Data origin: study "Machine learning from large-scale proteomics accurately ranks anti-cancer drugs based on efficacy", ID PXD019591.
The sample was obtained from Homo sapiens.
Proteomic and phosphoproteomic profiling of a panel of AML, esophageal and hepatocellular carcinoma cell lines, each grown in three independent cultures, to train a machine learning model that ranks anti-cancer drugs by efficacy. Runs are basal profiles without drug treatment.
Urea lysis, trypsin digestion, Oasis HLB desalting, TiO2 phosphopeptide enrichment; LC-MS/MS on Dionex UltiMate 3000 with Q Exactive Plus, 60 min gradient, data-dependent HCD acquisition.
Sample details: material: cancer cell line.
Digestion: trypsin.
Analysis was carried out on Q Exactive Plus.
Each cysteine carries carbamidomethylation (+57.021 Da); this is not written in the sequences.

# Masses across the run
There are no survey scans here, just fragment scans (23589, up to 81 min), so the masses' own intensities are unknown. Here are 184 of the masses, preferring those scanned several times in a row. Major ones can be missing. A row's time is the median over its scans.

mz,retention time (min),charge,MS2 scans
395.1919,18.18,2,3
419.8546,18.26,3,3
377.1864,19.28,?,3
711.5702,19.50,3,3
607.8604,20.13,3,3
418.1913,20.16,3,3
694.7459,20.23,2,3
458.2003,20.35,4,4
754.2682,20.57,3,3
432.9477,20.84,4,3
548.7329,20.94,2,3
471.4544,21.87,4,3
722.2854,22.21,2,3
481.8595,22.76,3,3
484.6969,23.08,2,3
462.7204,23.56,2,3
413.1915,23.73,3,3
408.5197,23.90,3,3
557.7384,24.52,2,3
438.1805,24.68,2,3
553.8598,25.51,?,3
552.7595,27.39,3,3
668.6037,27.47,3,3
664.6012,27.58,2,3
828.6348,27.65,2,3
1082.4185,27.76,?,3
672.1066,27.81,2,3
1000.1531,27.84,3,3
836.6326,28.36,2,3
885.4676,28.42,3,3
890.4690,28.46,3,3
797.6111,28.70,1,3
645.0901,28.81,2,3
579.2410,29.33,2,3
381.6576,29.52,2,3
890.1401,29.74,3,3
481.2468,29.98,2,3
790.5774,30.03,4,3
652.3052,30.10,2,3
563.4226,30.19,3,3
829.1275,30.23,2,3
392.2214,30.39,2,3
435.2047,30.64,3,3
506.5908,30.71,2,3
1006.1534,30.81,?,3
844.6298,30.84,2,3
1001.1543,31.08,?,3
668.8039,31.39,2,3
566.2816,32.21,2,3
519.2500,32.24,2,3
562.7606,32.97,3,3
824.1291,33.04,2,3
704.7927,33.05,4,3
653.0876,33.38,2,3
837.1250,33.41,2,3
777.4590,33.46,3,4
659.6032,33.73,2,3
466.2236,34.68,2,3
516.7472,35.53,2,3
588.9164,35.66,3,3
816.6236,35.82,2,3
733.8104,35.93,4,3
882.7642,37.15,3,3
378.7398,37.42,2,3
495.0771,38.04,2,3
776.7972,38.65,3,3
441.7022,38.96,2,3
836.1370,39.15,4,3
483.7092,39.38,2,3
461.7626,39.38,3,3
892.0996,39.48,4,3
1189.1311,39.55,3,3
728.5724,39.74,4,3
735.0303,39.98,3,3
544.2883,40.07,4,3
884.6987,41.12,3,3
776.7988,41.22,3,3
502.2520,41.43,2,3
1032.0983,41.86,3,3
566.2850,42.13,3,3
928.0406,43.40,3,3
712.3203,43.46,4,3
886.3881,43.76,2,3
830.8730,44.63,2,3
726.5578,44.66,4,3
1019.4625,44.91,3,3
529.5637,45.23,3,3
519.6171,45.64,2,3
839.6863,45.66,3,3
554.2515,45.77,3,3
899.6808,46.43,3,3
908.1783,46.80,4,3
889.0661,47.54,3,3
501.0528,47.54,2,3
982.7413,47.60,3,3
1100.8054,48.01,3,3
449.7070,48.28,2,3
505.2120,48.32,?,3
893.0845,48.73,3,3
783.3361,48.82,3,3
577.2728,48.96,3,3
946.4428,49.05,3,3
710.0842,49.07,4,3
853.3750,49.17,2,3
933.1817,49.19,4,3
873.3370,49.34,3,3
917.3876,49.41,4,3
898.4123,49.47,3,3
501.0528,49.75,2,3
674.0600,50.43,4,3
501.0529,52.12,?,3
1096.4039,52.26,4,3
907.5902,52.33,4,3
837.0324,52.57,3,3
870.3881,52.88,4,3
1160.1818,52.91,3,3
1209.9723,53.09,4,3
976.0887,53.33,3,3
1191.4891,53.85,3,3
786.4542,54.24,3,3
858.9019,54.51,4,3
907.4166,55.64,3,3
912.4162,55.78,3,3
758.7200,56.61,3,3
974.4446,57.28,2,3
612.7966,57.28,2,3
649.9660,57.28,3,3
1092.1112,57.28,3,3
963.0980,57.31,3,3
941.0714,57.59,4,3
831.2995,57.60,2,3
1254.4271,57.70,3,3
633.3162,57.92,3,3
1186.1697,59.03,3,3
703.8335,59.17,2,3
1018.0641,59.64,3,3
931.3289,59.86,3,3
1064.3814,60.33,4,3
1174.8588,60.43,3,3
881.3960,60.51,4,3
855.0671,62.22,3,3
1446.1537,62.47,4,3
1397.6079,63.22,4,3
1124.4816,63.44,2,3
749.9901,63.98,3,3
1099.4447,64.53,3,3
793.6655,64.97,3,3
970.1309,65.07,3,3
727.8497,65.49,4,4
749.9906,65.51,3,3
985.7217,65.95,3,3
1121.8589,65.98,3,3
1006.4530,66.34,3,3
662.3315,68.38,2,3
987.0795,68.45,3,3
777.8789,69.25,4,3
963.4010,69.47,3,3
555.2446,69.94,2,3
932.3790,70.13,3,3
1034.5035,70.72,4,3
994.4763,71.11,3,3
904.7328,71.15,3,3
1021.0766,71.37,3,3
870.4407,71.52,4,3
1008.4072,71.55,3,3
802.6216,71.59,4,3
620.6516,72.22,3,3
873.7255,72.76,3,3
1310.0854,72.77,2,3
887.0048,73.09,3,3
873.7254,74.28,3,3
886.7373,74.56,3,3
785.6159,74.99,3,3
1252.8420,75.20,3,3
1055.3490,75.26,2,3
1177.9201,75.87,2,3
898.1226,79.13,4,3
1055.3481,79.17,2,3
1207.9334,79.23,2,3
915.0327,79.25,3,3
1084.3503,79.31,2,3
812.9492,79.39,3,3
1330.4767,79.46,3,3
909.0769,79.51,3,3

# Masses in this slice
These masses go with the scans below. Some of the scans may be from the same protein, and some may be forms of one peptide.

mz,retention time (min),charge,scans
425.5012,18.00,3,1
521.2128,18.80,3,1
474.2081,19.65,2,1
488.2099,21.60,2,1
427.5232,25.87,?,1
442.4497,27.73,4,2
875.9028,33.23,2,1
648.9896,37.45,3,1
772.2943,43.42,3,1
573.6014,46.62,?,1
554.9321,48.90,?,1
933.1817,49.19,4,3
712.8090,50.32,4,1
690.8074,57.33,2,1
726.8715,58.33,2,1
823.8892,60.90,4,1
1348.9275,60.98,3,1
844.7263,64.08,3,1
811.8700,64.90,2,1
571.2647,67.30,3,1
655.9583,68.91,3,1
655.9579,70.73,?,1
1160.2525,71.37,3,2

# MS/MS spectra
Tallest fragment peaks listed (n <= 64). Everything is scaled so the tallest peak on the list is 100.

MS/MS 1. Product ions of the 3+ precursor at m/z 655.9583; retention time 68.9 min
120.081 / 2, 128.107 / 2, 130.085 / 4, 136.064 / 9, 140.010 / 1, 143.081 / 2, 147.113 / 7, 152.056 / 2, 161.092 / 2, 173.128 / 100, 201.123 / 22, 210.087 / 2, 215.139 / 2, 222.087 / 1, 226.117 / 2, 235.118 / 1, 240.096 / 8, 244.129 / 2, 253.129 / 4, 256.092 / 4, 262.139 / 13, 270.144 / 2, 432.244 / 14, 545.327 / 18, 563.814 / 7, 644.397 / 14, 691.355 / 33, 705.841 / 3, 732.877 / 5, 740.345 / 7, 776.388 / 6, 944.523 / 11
ID: SLSTS(+79.97)GES(+79.97)LYHVLGLDK - 0.80; or SLS(+79.97)TSGES(+79.97)LYHVLGLDK - 0.10
Same sequence; the site is what is uncertain.
Protein: DnaJ homolog subfamily C member 5 (DNAJC5, Q9H3Z4)
Labelled peaks, taking the likeliest candidate:
m/z 130.085: y1-NH3
m/z 147.113: y1
m/z 173.128: a2
m/z 201.123: b2
m/z 244.129: y2-H2O
m/z 262.139: y2
m/z 270.144: b3-H2O
m/z 432.244: y4
m/z 545.327: y5
m/z 563.814: y10-H3PO4++
m/z 644.397: y6
m/z 705.841: y12++
m/z 740.345: y13-H3PO4++
m/z 944.523: y8

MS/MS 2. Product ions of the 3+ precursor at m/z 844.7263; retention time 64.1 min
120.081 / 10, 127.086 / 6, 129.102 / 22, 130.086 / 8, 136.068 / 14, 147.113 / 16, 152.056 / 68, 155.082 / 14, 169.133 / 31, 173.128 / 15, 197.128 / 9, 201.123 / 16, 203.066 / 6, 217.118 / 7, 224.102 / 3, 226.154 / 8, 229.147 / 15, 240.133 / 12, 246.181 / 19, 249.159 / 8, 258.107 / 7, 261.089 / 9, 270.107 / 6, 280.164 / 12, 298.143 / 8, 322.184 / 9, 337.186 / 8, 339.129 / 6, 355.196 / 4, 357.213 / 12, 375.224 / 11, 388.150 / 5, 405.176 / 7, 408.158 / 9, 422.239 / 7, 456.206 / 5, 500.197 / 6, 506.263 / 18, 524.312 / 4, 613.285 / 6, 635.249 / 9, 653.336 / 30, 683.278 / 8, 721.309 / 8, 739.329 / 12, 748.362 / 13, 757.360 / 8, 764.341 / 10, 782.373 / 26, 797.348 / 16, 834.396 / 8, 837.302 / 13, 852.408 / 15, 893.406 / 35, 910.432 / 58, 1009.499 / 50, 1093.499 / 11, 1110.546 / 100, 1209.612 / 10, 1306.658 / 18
ID: QKS(+79.97)LDSDLSDGPVTVQEFMEVK - 0.60; or QKSLDS(+79.97)DLSDGPVTVQEFMEVK - 0.30; or QKSLDSDLS(+79.97)DGPVTVQEFMEVK - 0.05
Same sequence; the site is what is uncertain.
Protein: ARF GTPase-activating protein GIT2 (GIT2, Q14161)
Labelled peaks, taking the likeliest candidate:
m/z 120.081: b2-H2O++
m/z 127.086: int. GP-CO
m/z 129.102: y1-H2O
m/z 130.086: y1-NH3
m/z 147.113: y1
m/z 155.082: int. GP
m/z 169.133: int. PV-CO
m/z 173.128: int. LS-CO
m/z 197.128: int. PV
m/z 201.123: int. LS
m/z 203.066: int. DS
m/z 240.133: b2-NH3
m/z 246.181: y2
m/z 258.107: int. QE
m/z 261.089: int. ME
m/z 270.107: int. DGP
m/z 355.196: int. GPVT
m/z 357.213: y3-H2O
m/z 375.224: y3
m/z 405.176: int. QEF
m/z 408.158: int. EFM
m/z 506.263: y4
m/z 613.285: b12-H3PO4++
m/z 635.249: b5-NH3
m/z 653.336: y5
m/z 782.373: y6
m/z 837.302: b7-NH3
m/z 893.406: y7-NH3
m/z 910.432: y7
m/z 1009.499: y8
m/z 1110.546: y9
m/z 1209.612: y10
m/z 1306.658: y11

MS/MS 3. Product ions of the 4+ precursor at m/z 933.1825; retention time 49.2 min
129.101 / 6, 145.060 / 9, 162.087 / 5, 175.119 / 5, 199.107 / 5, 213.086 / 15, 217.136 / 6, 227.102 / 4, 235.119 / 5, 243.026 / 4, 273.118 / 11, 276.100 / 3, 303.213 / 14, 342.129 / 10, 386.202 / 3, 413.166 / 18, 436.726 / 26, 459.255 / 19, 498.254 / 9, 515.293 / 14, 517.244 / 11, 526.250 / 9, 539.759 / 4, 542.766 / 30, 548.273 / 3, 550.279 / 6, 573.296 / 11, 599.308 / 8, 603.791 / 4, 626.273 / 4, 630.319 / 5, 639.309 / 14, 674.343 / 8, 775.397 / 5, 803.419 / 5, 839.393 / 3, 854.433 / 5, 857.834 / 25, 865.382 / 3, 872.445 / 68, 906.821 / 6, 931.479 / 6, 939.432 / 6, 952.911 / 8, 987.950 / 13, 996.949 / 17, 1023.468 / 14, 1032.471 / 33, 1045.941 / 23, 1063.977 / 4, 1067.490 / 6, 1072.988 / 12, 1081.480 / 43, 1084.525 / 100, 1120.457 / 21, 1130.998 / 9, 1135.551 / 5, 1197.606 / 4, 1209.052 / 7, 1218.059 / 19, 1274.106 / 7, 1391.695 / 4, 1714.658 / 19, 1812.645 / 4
ID: KYTLENKEEGSLS(+79.97)DTEADAVSGQLPDPTTNPSAGK - 0.40; or KYTLENKEEGS(+79.97)LSDTEADAVSGQLPDPTTNPSAGK - 0.35; or KYTLENKEEGSLSDT(+79.97)EADAVSGQLPDPTTNPSAGK - 0.10; or anything else - 0.15
Same sequence; the site is what is uncertain.
Protein: Leucine-rich repeat-containing protein 47 (LRRC47, Q8N1G4)
Labelled peaks, taking the likeliest candidate:
m/z 129.101: y1-H2O
m/z 145.060: int. GS
m/z 199.107: int. PT
m/z 213.086: int. PD
m/z 273.118: int. SGQ
m/z 386.202: int. SGQL
m/z 436.726: y9++
m/z 459.255: y5
m/z 542.766: y11++
m/z 573.296: y6
m/z 599.308: y12++
m/z 626.273: int. PDPTTN
m/z 674.343: y7
m/z 775.397: y8
m/z 839.393: b15-H3PO4++
m/z 854.433: y9-H2O
m/z 872.445: y9
m/z 939.432: b17-H3PO4++
m/z 952.911: b16++
m/z 996.949: b18-H3PO4++
m/z 1045.941: b18++
m/z 1067.490: y11-NH3
m/z 1084.525: y11
m/z 1130.998: b20++
m/z 1135.551: b9
m/z 1197.606: y12
m/z 1218.059: b23-H3PO4++

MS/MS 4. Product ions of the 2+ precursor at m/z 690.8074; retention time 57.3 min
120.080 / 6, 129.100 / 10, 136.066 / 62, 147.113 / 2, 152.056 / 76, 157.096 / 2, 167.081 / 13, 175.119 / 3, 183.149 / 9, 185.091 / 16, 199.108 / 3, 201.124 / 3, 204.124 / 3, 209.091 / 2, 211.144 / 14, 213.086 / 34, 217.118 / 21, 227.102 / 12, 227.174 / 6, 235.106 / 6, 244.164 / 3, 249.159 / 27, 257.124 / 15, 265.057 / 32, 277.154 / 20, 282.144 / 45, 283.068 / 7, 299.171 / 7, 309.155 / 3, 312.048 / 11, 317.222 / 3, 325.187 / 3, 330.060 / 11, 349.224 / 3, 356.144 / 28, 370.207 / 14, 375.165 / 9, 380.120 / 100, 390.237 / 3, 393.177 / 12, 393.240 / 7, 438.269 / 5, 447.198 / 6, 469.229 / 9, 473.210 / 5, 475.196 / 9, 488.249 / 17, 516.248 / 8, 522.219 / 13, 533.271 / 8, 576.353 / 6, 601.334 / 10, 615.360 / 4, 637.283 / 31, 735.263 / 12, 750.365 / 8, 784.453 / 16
ID: LYAGQLPEEPS(+79.97)P - 0.90
Protein: Tyrosine-protein phosphatase non-receptor type 7 (PTPN7, P35236)
Labelled peaks:
m/z 185.091: y2-H3PO4
m/z 249.159: a2
m/z 257.124: int. AGQ
m/z 265.057: y2-H2O
m/z 277.154: b2
m/z 282.144: y3-H3PO4
m/z 283.068: y2
m/z 299.171: int. GQL
m/z 356.144: int. PEE
m/z 370.207: int. AGQL
m/z 380.120: y3
m/z 469.229: int. LPEE
m/z 516.248: b5-NH3
m/z 533.271: b5
m/z 637.283: y6-H3PO4
m/z 735.263: y6
m/z 750.365: y7-H3PO4

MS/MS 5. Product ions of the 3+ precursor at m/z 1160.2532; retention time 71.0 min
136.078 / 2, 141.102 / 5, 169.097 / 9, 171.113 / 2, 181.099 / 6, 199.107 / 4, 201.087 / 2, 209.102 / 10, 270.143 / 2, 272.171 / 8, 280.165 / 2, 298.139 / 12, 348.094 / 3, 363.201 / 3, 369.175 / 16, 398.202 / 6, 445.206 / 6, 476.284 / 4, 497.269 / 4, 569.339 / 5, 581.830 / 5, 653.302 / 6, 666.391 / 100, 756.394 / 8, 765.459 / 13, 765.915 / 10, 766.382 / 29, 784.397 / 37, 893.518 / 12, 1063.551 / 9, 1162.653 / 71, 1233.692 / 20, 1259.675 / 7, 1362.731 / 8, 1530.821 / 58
ID: HAPTYTIPLS(+79.97)PVLS(+79.97)PTLPAEAPTAQVPPSLPR - 0.80; or HAPTYTIPLS(+79.97)PVLSPT(+79.97)LPAEAPTAQVPPSLPR - 0.05
Same sequence; the site is what is uncertain.
Protein: mRNA-decapping enzyme 1A (DCP1A, Q9NPI6)
Labelled peaks, taking the likeliest candidate:
m/z 136.078: imm(Y)
m/z 141.102: int. AP-CO
m/z 169.097: int. AP
m/z 171.113: int. PT-CO
m/z 199.107: int. PT
m/z 201.087: int. AE
m/z 209.102: b2
m/z 270.143: int. APT
m/z 272.171: y2
m/z 298.139: int. PAE
m/z 369.175: int. PAEA
m/z 398.202: int. PTAQ
m/z 497.269: int. PTAQV
m/z 569.339: y5
m/z 581.830: y11++
m/z 653.302: b6-H2O
m/z 666.391: y6
m/z 765.459: y7
m/z 765.915: y15++
m/z 766.382: b7-H2O
m/z 784.397: b7
m/z 893.518: y8
m/z 1063.551: b10-H3PO4
m/z 1162.653: y11
m/z 1233.692: y12
m/z 1259.675: b12-H3PO4
m/z 1362.731: y13
m/z 1530.821: y15

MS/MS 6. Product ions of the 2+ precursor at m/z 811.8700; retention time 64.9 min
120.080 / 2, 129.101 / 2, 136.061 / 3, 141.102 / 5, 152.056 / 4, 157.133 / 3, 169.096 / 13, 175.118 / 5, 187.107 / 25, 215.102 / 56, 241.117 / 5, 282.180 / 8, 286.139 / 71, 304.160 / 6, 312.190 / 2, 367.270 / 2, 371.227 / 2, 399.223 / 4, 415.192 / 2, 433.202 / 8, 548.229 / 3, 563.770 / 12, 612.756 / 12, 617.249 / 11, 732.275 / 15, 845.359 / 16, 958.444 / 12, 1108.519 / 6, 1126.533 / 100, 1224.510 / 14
ID: DVALPALLDS(+79.97)DEER - 0.99
Protein: Transmembrane protein 87A (TMEM87A, Q8NBN3)
Labelled peaks:
m/z 141.102: int. PA-CO
m/z 169.096: int. PA
m/z 175.118: y1
m/z 187.107: a2
m/z 215.102: b2
m/z 282.180: int. ALP
m/z 286.139: b3
m/z 304.160: y2
m/z 371.227: a4
m/z 399.223: b4
m/z 415.192: y3-H2O
m/z 433.202: y3
m/z 548.229: y4
m/z 563.770: y10-H3PO4++
m/z 612.756: y10++
m/z 617.249: y5-H3PO4
m/z 732.275: y6-H3PO4
m/z 845.359: y7-H3PO4
m/z 958.444: y8-H3PO4
m/z 1126.533: y10-H3PO4
m/z 1224.510: y10

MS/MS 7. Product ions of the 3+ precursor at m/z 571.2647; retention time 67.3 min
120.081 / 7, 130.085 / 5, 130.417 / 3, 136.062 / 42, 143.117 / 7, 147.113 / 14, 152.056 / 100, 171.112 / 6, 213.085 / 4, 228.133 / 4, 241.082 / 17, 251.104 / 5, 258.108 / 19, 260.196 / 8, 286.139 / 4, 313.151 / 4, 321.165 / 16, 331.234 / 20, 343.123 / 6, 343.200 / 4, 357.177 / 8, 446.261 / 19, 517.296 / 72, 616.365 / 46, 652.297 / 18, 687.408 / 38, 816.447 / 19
ID: LNTGS(+79.97)DVEEAVADALK - 0.55; or LNT(+79.97)GSDVEEAVADALK - 0.40
Same sequence; the site is what is uncertain.
Protein: CLIP-associating protein 2 (CLASP2, O75122)
Labelled peaks, taking the likeliest candidate:
m/z 130.085: y1-NH3
m/z 143.117: int. AV-CO
m/z 147.113: y1
m/z 171.112: int. AV
m/z 228.133: b2
m/z 258.108: int. ADA
m/z 260.196: y2
m/z 286.139: int. VAD
m/z 331.234: y3
m/z 357.177: int. AVAD
m/z 446.261: y4
m/z 517.296: y5
m/z 616.365: y6
m/z 687.408: y7
m/z 816.447: y8

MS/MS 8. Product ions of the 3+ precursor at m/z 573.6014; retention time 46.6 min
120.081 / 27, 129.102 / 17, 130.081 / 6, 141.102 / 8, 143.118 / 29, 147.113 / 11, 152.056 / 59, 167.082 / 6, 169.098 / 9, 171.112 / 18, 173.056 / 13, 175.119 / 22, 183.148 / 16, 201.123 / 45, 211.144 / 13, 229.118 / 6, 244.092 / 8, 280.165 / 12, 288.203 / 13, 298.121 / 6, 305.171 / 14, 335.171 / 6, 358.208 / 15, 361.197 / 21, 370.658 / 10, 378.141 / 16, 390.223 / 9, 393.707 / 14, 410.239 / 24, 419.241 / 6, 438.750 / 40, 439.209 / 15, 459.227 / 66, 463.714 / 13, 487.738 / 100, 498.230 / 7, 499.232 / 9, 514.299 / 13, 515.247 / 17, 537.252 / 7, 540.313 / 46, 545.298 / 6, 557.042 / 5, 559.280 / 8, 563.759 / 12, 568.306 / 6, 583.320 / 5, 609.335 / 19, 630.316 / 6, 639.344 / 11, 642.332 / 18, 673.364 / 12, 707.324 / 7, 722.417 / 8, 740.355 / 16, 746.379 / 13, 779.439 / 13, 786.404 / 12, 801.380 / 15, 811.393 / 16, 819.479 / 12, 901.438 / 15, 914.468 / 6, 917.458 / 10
ID: GIAPAS(+79.97)PMLGNASNPNK - 0.90
Protein: MAP/microtubule affinity-regulating kinase 3 (MARK3, P27448)
Labelled peaks:
m/z 129.102: y1-H2O
m/z 143.118: a2
m/z 147.113: y1
m/z 171.112: b2
m/z 358.208: y3
m/z 410.239: b5
m/z 559.280: y5
m/z 630.316: y6
m/z 801.380: y8
m/z 914.468: y9

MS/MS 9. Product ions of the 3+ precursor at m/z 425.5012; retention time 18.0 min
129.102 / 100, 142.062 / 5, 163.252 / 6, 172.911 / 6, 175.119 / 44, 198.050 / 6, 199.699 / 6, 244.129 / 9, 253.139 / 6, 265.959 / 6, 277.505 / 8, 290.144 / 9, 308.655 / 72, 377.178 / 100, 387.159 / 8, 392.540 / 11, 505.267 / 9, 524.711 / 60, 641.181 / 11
ID: KDS(+79.97)DDEKSDR - 0.99
Protein: GTPase-activating protein and VPS9 domain-containing protein 1 (GAPVD1, Q14C86)
Labelled peaks:
m/z 175.119: y1
m/z 244.129: b2
m/z 253.139: y4++
m/z 290.144: y2
m/z 308.655: y5-H2O++
m/z 377.178: y3
m/z 505.267: y4
m/z 524.711: y9-H3PO4++
m/z 641.181: b5

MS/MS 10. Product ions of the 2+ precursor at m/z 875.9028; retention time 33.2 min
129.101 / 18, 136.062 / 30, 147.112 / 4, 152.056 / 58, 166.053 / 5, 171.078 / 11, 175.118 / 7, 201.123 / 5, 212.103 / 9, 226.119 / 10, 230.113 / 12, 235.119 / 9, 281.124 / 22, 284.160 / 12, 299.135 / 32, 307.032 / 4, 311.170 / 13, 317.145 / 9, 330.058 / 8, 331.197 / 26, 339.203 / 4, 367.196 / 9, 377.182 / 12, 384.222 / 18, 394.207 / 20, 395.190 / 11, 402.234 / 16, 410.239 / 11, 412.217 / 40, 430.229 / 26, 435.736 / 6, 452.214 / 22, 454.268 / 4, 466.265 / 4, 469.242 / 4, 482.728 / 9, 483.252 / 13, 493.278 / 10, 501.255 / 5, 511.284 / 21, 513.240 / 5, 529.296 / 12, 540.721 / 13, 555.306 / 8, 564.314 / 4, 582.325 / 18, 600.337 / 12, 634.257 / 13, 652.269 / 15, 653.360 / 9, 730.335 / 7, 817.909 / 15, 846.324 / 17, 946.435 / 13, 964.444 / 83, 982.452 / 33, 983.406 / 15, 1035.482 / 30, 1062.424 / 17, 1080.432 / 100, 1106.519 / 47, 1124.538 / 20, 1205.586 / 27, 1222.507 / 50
ID: GATSLVAAPHSSSSS(+79.97)PSK - 0.35; or GATSLVAAPHSSS(+79.97)SSPSK - 0.15; or GATSLVAAPHS(+79.97)SSSSPSK - 0.15; or GATSLVAAPHSSSS(+79.97)SPSK - 0.15; or anything else - 0.20
Same sequence; the site is what is uncertain.
Protein: GTPase-activating protein and VPS9 domain-containing protein 1 (GAPVD1, Q14C86)
Labelled peaks, taking the likeliest candidate:
m/z 129.101: y1-H2O
m/z 147.112: y1
m/z 201.123: int. SL
m/z 212.103: b3-H2O
m/z 230.113: b3
m/z 235.119: int. PH
m/z 299.135: b4-H2O
m/z 317.145: b4
m/z 331.197: y3
m/z 339.203: int. VAAP
m/z 402.234: a5
m/z 412.217: b5-H2O
m/z 430.229: b5
m/z 511.284: b6-H2O
m/z 529.296: b6
m/z 540.721: y10++
m/z 582.325: b7-H2O
m/z 600.337: b7
m/z 653.360: b8-H2O
m/z 846.324: y8
m/z 982.452: y10-H3PO4
m/z 1062.424: y10-H2O
m/z 1080.432: y10
m/z 1124.538: y12-H3PO4
m/z 1222.507: y12

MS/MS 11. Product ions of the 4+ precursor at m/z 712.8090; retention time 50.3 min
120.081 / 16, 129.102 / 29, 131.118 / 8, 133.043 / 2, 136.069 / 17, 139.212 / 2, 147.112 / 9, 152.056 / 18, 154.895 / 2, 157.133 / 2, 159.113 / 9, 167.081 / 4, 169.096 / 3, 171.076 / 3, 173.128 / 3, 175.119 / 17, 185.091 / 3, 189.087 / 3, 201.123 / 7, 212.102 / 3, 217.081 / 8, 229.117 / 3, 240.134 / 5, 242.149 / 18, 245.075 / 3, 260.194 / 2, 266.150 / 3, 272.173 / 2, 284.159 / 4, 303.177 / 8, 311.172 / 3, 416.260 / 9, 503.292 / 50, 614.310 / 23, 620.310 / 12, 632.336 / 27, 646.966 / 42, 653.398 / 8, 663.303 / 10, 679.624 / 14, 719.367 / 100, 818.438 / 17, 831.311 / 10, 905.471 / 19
ID: LQKPSVFGNDS(+79.97)DDDDETSVSESLQR - 0.75; or LQKPSVFGNDSDDDDET(+79.97)SVSESLQR - 0.10; or anything else - 0.15
Same sequence; the site is what is uncertain.
Protein: Nuclear speckle splicing regulatory protein 1 (NSRP1, Q9H0G5)
Labelled peaks, taking the likeliest candidate:
m/z 120.081: imm(F)
m/z 167.081: int. PS-H2O
m/z 171.076: int. TS-H2O
m/z 173.128: int. SL-CO
m/z 175.119: y1
m/z 185.091: int. PS
m/z 189.087: int. TS
m/z 201.123: int. SL
m/z 217.081: int. SE
m/z 242.149: b2
m/z 245.075: int. DE
m/z 266.150: int. PSV-H2O
m/z 284.159: int. PSV
m/z 303.177: y2
m/z 416.260: y3
m/z 503.292: y4
m/z 632.336: y5
m/z 653.398: b6
m/z 719.367: y6
m/z 818.438: y7
m/z 905.471: y8

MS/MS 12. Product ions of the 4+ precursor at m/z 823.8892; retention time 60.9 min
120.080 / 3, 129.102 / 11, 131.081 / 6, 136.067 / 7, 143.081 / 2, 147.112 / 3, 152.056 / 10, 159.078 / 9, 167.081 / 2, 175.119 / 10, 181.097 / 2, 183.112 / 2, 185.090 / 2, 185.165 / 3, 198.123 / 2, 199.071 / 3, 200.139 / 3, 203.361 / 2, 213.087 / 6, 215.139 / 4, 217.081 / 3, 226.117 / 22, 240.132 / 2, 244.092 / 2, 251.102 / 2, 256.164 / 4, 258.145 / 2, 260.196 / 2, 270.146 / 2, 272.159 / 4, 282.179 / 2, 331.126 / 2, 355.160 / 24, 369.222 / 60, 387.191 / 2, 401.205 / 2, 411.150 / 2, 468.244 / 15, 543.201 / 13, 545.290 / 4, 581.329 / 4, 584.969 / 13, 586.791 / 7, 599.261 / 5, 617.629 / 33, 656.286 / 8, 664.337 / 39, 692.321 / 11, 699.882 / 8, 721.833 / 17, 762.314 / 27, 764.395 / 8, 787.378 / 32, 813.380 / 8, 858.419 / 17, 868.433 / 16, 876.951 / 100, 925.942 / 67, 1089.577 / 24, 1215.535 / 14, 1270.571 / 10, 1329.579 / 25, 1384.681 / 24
ID: SALEKEEPDSENIPQELLSNLGHPES(+79.97)PPR - 0.99
Protein: S-phase kinase-associated protein 2 (SKP2, Q13309)
Labelled peaks:
m/z 131.081: a2
m/z 159.078: b2
m/z 175.119: y1
m/z 185.090: int. PD-CO
m/z 198.123: int. PQ-CO
m/z 199.071: int. SE-H2O
m/z 213.087: int. PD
m/z 217.081: int. SE
m/z 226.117: int. PQ
m/z 240.132: int. EK-H2O
m/z 244.092: int. EN
m/z 258.145: int. EK
m/z 272.159: b3
m/z 331.126: int. SEN
m/z 355.160: int. PQE
m/z 369.222: y3
m/z 401.205: b4
m/z 468.244: int. IPQE
m/z 543.201: int. PDSEN
m/z 581.329: int. PQELL
m/z 586.791: y11-H3PO4++
m/z 599.261: b11-H2O++
m/z 617.629: y16+++
m/z 656.286: b12-H2O++
m/z 664.337: y6-H3PO4
m/z 692.321: y12++
m/z 699.882: y13-H3PO4++
m/z 721.833: b13++
m/z 762.314: y6
m/z 764.395: y14-H3PO4++
m/z 787.378: b7
m/z 813.380: y14++
m/z 858.419: y8-H3PO4
m/z 876.951: y16-H3PO4++
m/z 925.942: y16++
m/z 1215.535: b11
m/z 1270.571: y11
m/z 1329.579: b12

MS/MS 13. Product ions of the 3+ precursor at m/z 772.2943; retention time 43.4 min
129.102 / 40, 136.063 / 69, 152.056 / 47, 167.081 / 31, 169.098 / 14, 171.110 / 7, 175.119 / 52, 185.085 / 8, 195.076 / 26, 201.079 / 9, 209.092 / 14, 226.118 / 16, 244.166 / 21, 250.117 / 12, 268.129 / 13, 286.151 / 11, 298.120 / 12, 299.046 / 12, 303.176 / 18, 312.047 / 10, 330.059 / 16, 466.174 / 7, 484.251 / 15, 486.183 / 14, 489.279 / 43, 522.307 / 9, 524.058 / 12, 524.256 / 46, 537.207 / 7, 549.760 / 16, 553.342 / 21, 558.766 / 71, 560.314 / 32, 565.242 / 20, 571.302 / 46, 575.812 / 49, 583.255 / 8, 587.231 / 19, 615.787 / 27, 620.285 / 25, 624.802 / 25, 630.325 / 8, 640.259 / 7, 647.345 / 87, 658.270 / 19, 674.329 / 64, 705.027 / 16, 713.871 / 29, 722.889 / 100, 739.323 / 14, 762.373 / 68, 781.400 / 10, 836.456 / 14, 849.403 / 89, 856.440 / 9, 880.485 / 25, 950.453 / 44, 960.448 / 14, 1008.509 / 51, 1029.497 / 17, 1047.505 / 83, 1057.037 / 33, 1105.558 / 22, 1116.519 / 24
ID: MS(+79.97)PMGTASGSNS(+79.97)PTSDSASVQR - 0.90
Protein: AN1-type zinc finger protein 5 (ZFAND5, O76080)
Labelled peaks:
m/z 175.119: y1
m/z 286.151: y2-NH3
m/z 298.120: b3-H3PO4
m/z 299.046: b2
m/z 303.176: y2
m/z 486.183: b5-H3PO4
m/z 489.279: y4
m/z 524.256: y10++
m/z 558.766: y11-H3PO4++
m/z 560.314: y5
m/z 587.231: b6-H3PO4
m/z 615.787: y12-H3PO4++
m/z 630.325: y6-NH3
m/z 647.345: y6
m/z 658.270: b7-H3PO4
m/z 762.373: y7
m/z 849.403: y8
m/z 950.453: y9
m/z 1029.497: y10-H2O
m/z 1047.505: y10
m/z 1116.519: y11-H3PO4

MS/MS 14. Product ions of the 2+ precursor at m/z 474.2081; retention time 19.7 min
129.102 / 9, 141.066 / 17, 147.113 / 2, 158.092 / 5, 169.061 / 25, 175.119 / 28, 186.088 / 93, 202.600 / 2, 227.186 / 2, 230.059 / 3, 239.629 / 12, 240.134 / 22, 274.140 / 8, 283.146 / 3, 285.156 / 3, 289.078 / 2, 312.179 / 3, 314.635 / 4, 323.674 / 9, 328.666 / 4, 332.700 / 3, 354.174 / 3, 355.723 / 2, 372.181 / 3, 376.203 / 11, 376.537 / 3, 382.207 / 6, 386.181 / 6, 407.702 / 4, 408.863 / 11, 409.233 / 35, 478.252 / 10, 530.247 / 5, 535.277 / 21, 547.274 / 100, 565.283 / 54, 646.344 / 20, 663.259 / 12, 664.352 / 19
ID: ANVSS(+79.97)PHR - 0.98
Protein: Proteasome inhibitor PI31 subunit (PSMF1, Q92530)
Labelled peaks:
m/z 158.092: a2
m/z 169.061: b2-NH3
m/z 175.119: y1
m/z 186.088: b2
m/z 239.629: y4-H3PO4++
m/z 283.146: y5-H3PO4++
m/z 285.156: b3
m/z 312.179: y2
m/z 354.174: b4-H2O
m/z 409.233: y3
m/z 478.252: y4-H3PO4
m/z 565.283: y5-H3PO4
m/z 663.259: y5
m/z 664.352: y6-H3PO4

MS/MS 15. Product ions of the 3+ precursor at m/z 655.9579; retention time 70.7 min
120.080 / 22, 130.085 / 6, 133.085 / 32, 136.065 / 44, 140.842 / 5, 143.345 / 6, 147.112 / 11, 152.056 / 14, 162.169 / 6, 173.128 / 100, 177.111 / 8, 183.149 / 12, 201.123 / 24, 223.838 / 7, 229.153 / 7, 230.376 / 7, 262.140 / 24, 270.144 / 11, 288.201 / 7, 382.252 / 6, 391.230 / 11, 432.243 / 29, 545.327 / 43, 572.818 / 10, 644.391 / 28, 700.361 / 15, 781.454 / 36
ID: SLS(+79.97)TS(+79.97)GESLYHVLGLDK - 0.60; or SLS(+79.97)TSGES(+79.97)LYHVLGLDK - 0.15; or SLST(+79.97)S(+79.97)GESLYHVLGLDK - 0.10; or S(+79.97)LSTS(+79.97)GESLYHVLGLDK - 0.05
Same sequence; the site is what is uncertain.
Protein: DnaJ homolog subfamily C member 5 (DNAJC5, Q9H3Z4)
Labelled peaks, taking the likeliest candidate:
m/z 130.085: y1-NH3
m/z 147.112: y1
m/z 173.128: a2
m/z 201.123: b2
m/z 262.140: y2
m/z 270.144: b3-H3PO4
m/z 391.230: y7++
m/z 432.243: y4
m/z 545.327: y5
m/z 572.818: y10++
m/z 644.391: y6
m/z 700.361: y13-H3PO4++
m/z 781.454: y7

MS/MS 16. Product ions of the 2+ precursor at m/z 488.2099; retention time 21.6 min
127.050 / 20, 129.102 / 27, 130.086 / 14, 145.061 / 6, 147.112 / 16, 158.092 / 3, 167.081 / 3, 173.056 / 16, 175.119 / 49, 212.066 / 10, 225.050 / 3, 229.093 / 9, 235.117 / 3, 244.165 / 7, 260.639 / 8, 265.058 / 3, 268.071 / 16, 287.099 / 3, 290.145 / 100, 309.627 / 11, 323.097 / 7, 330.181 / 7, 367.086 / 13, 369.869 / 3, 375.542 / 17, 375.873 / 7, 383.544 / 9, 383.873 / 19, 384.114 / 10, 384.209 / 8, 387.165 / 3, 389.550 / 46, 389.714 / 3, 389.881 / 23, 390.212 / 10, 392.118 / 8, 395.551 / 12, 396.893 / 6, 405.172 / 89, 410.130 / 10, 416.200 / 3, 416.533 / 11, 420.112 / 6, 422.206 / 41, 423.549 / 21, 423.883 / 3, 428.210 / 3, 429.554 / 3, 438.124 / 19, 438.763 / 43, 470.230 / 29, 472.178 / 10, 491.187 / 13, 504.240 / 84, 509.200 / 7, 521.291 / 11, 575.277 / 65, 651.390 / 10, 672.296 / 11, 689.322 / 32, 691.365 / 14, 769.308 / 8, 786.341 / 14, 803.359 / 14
ID: GDNNAVDDR - 0.99
Protein: Signal peptidase complex catalytic subunit SEC11A (SEC11A, P67812) (or a close relative)
Labelled peaks:
m/z 145.061: a2
m/z 158.092: y1-NH3
m/z 173.056: b2
m/z 175.119: y1
m/z 229.093: int. NN
m/z 287.099: b3
m/z 290.145: y2
m/z 384.114: b4-NH3
m/z 387.165: y3-H2O
m/z 405.172: y3
m/z 472.178: b5
m/z 504.240: y4
m/z 575.277: y5
m/z 672.296: y6-NH3
m/z 689.322: y6
m/z 786.341: y7-NH3
m/z 803.359: y7

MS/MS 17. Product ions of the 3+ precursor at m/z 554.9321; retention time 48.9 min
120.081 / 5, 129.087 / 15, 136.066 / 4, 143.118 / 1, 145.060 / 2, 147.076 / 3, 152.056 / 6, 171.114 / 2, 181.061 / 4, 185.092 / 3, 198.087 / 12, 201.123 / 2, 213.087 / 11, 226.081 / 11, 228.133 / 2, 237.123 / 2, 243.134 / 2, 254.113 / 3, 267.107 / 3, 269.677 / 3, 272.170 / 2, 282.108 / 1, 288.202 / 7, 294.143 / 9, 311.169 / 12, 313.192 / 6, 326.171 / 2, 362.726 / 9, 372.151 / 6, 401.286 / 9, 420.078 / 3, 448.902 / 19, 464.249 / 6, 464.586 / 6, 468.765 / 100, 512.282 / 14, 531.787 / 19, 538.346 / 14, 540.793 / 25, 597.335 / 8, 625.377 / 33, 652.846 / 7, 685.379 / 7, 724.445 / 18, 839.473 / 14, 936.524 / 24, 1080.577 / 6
ID: SSS(+79.97)QLGSPDVSHLIR - 0.40; or SS(+79.97)SQLGSPDVSHLIR - 0.30; or S(+79.97)SSQLGSPDVSHLIR - 0.25
Same sequence; the site is what is uncertain.
Protein: Protein TANC2 (TANC2, Q9HCD6)
Labelled peaks, taking the likeliest candidate:
m/z 143.118: int. LG-CO
m/z 145.060: int. GS
m/z 147.076: a2
m/z 171.114: int. LG
m/z 185.092: int. SP
m/z 213.087: int. PD
m/z 269.677: y4++
m/z 288.202: y2
m/z 313.192: y5++
m/z 362.726: y6++
m/z 372.151: b4-H3PO4
m/z 401.286: y3
m/z 468.765: y8++
m/z 512.282: y9++
m/z 531.787: y10-H2O++
m/z 538.346: y4
m/z 540.793: y10++
m/z 597.335: y11++
m/z 625.377: y5
m/z 652.846: y12-NH3++
m/z 724.445: y6
m/z 839.473: y7
m/z 936.524: y8
m/z 1080.577: y10

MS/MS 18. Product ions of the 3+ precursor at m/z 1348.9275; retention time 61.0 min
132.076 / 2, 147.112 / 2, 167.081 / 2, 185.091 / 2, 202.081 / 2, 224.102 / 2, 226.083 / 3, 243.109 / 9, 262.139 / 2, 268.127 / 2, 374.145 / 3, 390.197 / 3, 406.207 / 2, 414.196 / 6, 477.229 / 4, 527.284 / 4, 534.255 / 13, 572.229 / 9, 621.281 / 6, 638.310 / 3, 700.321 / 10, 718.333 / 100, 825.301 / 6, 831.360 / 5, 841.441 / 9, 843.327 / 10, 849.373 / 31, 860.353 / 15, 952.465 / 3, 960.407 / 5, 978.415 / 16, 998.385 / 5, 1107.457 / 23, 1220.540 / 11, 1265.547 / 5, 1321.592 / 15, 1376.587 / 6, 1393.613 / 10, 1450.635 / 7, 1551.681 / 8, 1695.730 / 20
ID: NQMGDSNISS(+79.97)PGLQPSTQLSNLGSTETLEEMPSGSQDK - 0.55; or NQMGDSNISSPGLQPSTQLS(+79.97)NLGSTETLEEMPSGSQDK - 0.10; or NQMGDSNISSPGLQPS(+79.97)TQLSNLGSTETLEEMPSGSQDK - 0.10; or NQMGDSNIS(+79.97)SPGLQPSTQLSNLGSTETLEEMPSGSQDK - 0.05; or anything else - 0.20
Same sequence; the site is what is uncertain.
Protein: mRNA-decapping enzyme 1A (DCP1A, Q9NPI6)
Labelled peaks, taking the likeliest candidate:
m/z 147.112: y1
m/z 167.081: int. PS-H2O
m/z 185.091: int. PS
m/z 202.081: int. SN
m/z 226.083: b2-NH3
m/z 243.109: b2
m/z 262.139: y2
m/z 374.145: b3
m/z 390.197: y3
m/z 414.196: int. QPST
m/z 477.229: y4
m/z 534.255: y5
m/z 572.229: int. PSGSQD
m/z 621.281: y6
m/z 700.321: y7-H2O
m/z 718.333: y7
m/z 831.360: y8-H2O
m/z 843.327: b8-NH3
m/z 849.373: y8
m/z 860.353: b8
m/z 960.407: y9-H2O
m/z 978.415: y9
m/z 1107.457: y10
m/z 1220.540: y11
m/z 1321.592: y12
m/z 1450.635: y13
m/z 1551.681: y14
m/z 1695.730: y16

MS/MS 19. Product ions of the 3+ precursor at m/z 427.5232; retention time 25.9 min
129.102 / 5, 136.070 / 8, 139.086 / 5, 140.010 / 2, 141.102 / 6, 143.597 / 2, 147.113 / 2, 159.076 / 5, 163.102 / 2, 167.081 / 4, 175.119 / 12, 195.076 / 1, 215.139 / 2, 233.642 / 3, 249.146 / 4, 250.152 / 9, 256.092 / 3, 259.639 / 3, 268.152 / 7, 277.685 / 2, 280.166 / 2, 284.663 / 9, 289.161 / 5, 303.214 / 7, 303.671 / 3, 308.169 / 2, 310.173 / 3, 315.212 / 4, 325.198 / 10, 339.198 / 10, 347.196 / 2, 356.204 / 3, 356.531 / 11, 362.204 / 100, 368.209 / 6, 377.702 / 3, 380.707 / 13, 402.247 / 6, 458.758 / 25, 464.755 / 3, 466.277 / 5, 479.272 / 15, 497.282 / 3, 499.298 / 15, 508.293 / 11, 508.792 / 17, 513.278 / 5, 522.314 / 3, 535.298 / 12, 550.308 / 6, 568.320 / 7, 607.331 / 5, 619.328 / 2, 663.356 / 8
ID: S(+79.97)VRPGAS(+79.97)YKR - 0.90
Protein: Periphilin-1 (PPHLN1, Q8NEY8)
Labelled peaks:
m/z 140.010: a1
m/z 143.597: y2-NH3++
m/z 163.102: b3-H3PO4++
m/z 175.119: y1
m/z 233.642: y3++
m/z 268.152: y4-H3PO4++
m/z 303.214: y2
m/z 303.671: y5-H3PO4++
m/z 325.198: b3-H3PO4
m/z 380.707: y7-H3PO4++
m/z 458.758: y8-H3PO4++
m/z 466.277: y3
m/z 479.272: b5-H3PO4
m/z 508.293: y9-H3PO4++
m/z 535.298: y4-H3PO4
m/z 550.308: b6-H3PO4
m/z 663.356: y6-H3PO4

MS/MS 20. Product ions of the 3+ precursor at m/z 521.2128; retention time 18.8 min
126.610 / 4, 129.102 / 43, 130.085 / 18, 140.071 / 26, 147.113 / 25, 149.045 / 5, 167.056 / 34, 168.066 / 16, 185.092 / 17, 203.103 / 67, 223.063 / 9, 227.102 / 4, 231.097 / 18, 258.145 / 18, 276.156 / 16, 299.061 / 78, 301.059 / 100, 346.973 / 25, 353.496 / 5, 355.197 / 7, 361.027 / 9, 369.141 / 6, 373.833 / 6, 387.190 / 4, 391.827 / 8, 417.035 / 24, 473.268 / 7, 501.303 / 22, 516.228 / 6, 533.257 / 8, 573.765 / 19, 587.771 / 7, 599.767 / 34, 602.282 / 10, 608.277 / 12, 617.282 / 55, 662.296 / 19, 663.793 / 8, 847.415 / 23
ID: TESS(+79.97)TEGKEQEEK - 0.70; or TESST(+79.97)EGKEQEEK - 0.20; or TES(+79.97)STEGKEQEEK - 0.10
Same sequence; the site is what is uncertain.
Protein: Matrin-3 (MATR3, P43243)
Labelled peaks, taking the likeliest candidate:
m/z 129.102: y1-H2O
m/z 130.085: y1-NH3
m/z 147.113: y1
m/z 203.103: y3++
m/z 231.097: b2
m/z 258.145: y2-H2O
m/z 276.156: y2
m/z 387.190: y3-H2O
m/z 516.228: y4-NH3
m/z 533.257: y4
m/z 573.765: y10-H3PO4++
m/z 617.282: y11-H3PO4++
m/z 662.296: y5
m/z 847.415: y7

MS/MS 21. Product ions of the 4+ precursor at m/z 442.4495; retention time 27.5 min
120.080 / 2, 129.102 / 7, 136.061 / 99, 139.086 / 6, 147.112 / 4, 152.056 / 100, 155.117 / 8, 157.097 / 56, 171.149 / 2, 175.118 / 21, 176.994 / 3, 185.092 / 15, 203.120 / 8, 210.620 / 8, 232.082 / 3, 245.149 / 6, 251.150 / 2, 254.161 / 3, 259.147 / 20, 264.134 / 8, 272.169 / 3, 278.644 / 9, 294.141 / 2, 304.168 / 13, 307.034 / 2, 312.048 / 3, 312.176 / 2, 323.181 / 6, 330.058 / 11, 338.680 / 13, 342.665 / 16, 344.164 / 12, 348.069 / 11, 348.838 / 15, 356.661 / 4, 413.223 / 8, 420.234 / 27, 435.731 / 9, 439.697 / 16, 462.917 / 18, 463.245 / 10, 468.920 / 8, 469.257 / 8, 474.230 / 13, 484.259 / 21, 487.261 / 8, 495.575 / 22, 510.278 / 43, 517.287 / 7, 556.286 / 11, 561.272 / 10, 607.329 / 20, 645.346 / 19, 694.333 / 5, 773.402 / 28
ID: SPPPRS(+79.97)PPPS(+79.97)PPTHR - 0.95; or S(+79.97)PPPRSPPPS(+79.97)PPTHR - 0.05
Same sequence; the site is what is uncertain.
Protein: Nuclear envelope pore membrane protein POM 121 (POM121, Q96HA1)
Labelled peaks, taking the likeliest candidate:
m/z 157.097: a2
m/z 175.118: y1
m/z 185.092: b2
m/z 259.147: b5-H2O++
m/z 264.134: b3-H2O
m/z 304.168: y5++
m/z 312.176: y2
m/z 338.680: y6-H3PO4++
m/z 413.223: y3
m/z 435.731: y8-H3PO4++
m/z 439.697: b8-H2O++
m/z 484.259: y9-H3PO4++
m/z 510.278: y4
m/z 517.287: b5-H2O
m/z 607.329: y5
m/z 694.333: y12-H3PO4++
m/z 773.402: y7-H3PO4

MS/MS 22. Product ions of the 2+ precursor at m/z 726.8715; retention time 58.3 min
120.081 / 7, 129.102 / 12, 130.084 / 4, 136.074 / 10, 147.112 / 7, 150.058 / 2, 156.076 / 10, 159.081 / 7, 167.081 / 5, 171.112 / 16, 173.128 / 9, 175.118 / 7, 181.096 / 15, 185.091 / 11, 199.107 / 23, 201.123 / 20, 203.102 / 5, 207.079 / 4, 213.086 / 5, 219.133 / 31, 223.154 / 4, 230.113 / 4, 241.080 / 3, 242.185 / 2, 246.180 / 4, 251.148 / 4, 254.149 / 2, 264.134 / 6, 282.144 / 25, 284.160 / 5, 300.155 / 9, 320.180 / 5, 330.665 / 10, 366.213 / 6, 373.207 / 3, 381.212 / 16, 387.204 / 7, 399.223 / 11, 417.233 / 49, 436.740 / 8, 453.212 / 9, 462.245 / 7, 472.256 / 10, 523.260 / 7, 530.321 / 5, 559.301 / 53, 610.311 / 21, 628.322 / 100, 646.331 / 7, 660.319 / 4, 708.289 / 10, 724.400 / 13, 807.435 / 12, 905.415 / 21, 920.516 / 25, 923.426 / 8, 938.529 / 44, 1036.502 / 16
ID: KLS(+79.97)GDQITLPTTV - 0.95; or KLSGDQIT(+79.97)LPTTV - 0.05
Same sequence; the site is what is uncertain.
Protein: Receptor-binding cancer antigen expressed on SiSo cells (EBAG9, O00559)
Labelled peaks, taking the likeliest candidate:
m/z 201.123: y2-H2O
m/z 219.133: y2
m/z 242.185: b2
m/z 282.144: int. PTT-H2O
m/z 300.155: int. PTT
m/z 320.180: y3
m/z 399.223: y4-H2O
m/z 417.233: y4
m/z 453.212: b8-H2O++
m/z 530.321: y5
m/z 724.400: b7-H3PO4
m/z 905.415: b8-H2O
m/z 923.426: b8
m/z 938.529: b9-H3PO4
m/z 1036.502: b9

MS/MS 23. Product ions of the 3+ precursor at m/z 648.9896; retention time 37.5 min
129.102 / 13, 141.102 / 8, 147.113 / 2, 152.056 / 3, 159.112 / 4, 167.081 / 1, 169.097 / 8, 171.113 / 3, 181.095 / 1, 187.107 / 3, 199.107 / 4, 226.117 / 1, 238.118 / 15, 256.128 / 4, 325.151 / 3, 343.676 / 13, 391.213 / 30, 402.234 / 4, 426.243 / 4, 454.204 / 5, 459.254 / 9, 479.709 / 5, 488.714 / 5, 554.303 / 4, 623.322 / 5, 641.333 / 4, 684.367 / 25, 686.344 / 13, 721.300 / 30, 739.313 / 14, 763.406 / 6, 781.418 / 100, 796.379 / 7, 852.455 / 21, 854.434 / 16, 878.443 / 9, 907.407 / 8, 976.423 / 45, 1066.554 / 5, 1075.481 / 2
ID: RSS(+79.97)LQSPASVAPPQGPGTK - 0.55; or RS(+79.97)SLQSPASVAPPQGPGTK - 0.40
Same sequence; the site is what is uncertain.
Protein: Coiled-coil domain-containing protein 88B (CCDC88B, A6NC98)
Labelled peaks, taking the likeliest candidate:
m/z 129.102: y1-H2O
m/z 141.102: int. PA-CO
m/z 147.113: y1
m/z 159.112: int. SV-CO
m/z 169.097: int. PA
m/z 171.113: int. VA
m/z 187.107: int. SV
m/z 226.117: int. PQ
m/z 238.118: int. SPA-H2O
m/z 256.128: int. SPA
m/z 391.213: y8++
m/z 402.234: y4
m/z 426.243: b4-H3PO4
m/z 454.204: b8++
m/z 459.254: y5
m/z 488.714: b9-H2O++
m/z 554.303: b5-H3PO4
m/z 641.333: b6-H3PO4
m/z 684.367: y7
m/z 721.300: b6-H2O
m/z 739.313: b6
m/z 763.406: y8-H2O
m/z 781.418: y8
m/z 852.455: y9
m/z 907.407: b8
m/z 976.423: b9-H2O
m/z 1066.554: b11-H3PO4
m/z 1075.481: b10-H2O

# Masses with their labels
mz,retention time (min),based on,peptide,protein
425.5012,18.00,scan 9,KDS(+79.97)DDEKSDR,GAPVD1
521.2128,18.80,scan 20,TESS(+79.97)TEGKEQEEK (site uncertain),MATR3
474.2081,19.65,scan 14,ANVSS(+79.97)PHR,PSMF1
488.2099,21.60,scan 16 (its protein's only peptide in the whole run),GDNNAVDDR,SEC11A (or a close relative) (rests on one peptide)
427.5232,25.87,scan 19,S(+79.97)VRPGAS(+79.97)YKR,PPHLN1
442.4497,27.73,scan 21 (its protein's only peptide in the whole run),SPPPRS(+79.97)PPPS(+79.97)PPTHR (site uncertain),POM121 (rests on one peptide)
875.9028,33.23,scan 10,GATSLVAAPHSSSSS(+79.97)PSK (site uncertain),GAPVD1
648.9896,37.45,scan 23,RSS(+79.97)LQSPASVAPPQGPGTK (site uncertain),CCDC88B
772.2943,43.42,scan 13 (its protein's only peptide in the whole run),MS(+79.97)PMGTASGSNS(+79.97)PTSDSASVQR,ZFAND5 (rests on one peptide)
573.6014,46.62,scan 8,GIAPAS(+79.97)PMLGNASNPNK,MARK3
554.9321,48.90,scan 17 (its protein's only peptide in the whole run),SSS(+79.97)QLGSPDVSHLIR (site uncertain),TANC2 (rests on one peptide)
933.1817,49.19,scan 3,KYTLENKEEGSLS(+79.97)DTEADAVSGQLPDPTTNPSAGK (site uncertain),LRRC47
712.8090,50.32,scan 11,LQKPSVFGNDS(+79.97)DDDDETSVSESLQR (site uncertain),NSRP1
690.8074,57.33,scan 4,LYAGQLPEEPS(+79.97)P,PTPN7
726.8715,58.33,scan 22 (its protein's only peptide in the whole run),KLS(+79.97)GDQITLPTTV (site uncertain),EBAG9 (rests on one peptide)
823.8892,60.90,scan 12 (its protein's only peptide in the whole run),SALEKEEPDSENIPQELLSNLGHPES(+79.97)PPR,SKP2 (rests on one peptide)
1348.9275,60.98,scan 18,NQMGDSNISS(+79.97)PGLQPSTQLSNLGSTETLEEMPSGSQDK (site uncertain),DCP1A
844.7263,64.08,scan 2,QKS(+79.97)LDSDLSDGPVTVQEFMEVK (site uncertain),GIT2
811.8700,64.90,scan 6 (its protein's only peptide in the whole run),DVALPALLDS(+79.97)DEER,TMEM87A (rests on one peptide)
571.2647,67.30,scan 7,LNTGS(+79.97)DVEEAVADALK (site uncertain),CLASP2
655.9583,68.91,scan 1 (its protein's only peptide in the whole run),SLSTS(+79.97)GES(+79.97)LYHVLGLDK (site uncertain),DNAJC5 (rests on one peptide)
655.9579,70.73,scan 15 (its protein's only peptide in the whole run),SLS(+79.97)TS(+79.97)GESLYHVLGLDK (site uncertain),DNAJC5 (rests on one peptide)
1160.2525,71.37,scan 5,HAPTYTIPLS(+79.97)PVLS(+79.97)PTLPAEAPTAQVPPSLPR (site uncertain),DCP1A

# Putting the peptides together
- Scans 5 and 18: 2 peptides of mRNA-decapping enzyme 1A (DCP1A, Q9NPI6). These scans cover residues 171-208 and 306-337 of its 582 residues.
- Scans 9 and 10: 2 peptides of GTPase-activating protein and VPS9 domain-containing protein 1 (GAPVD1, Q14C86). These scans cover residues 936-953 and 964-973 of its 1478 residues.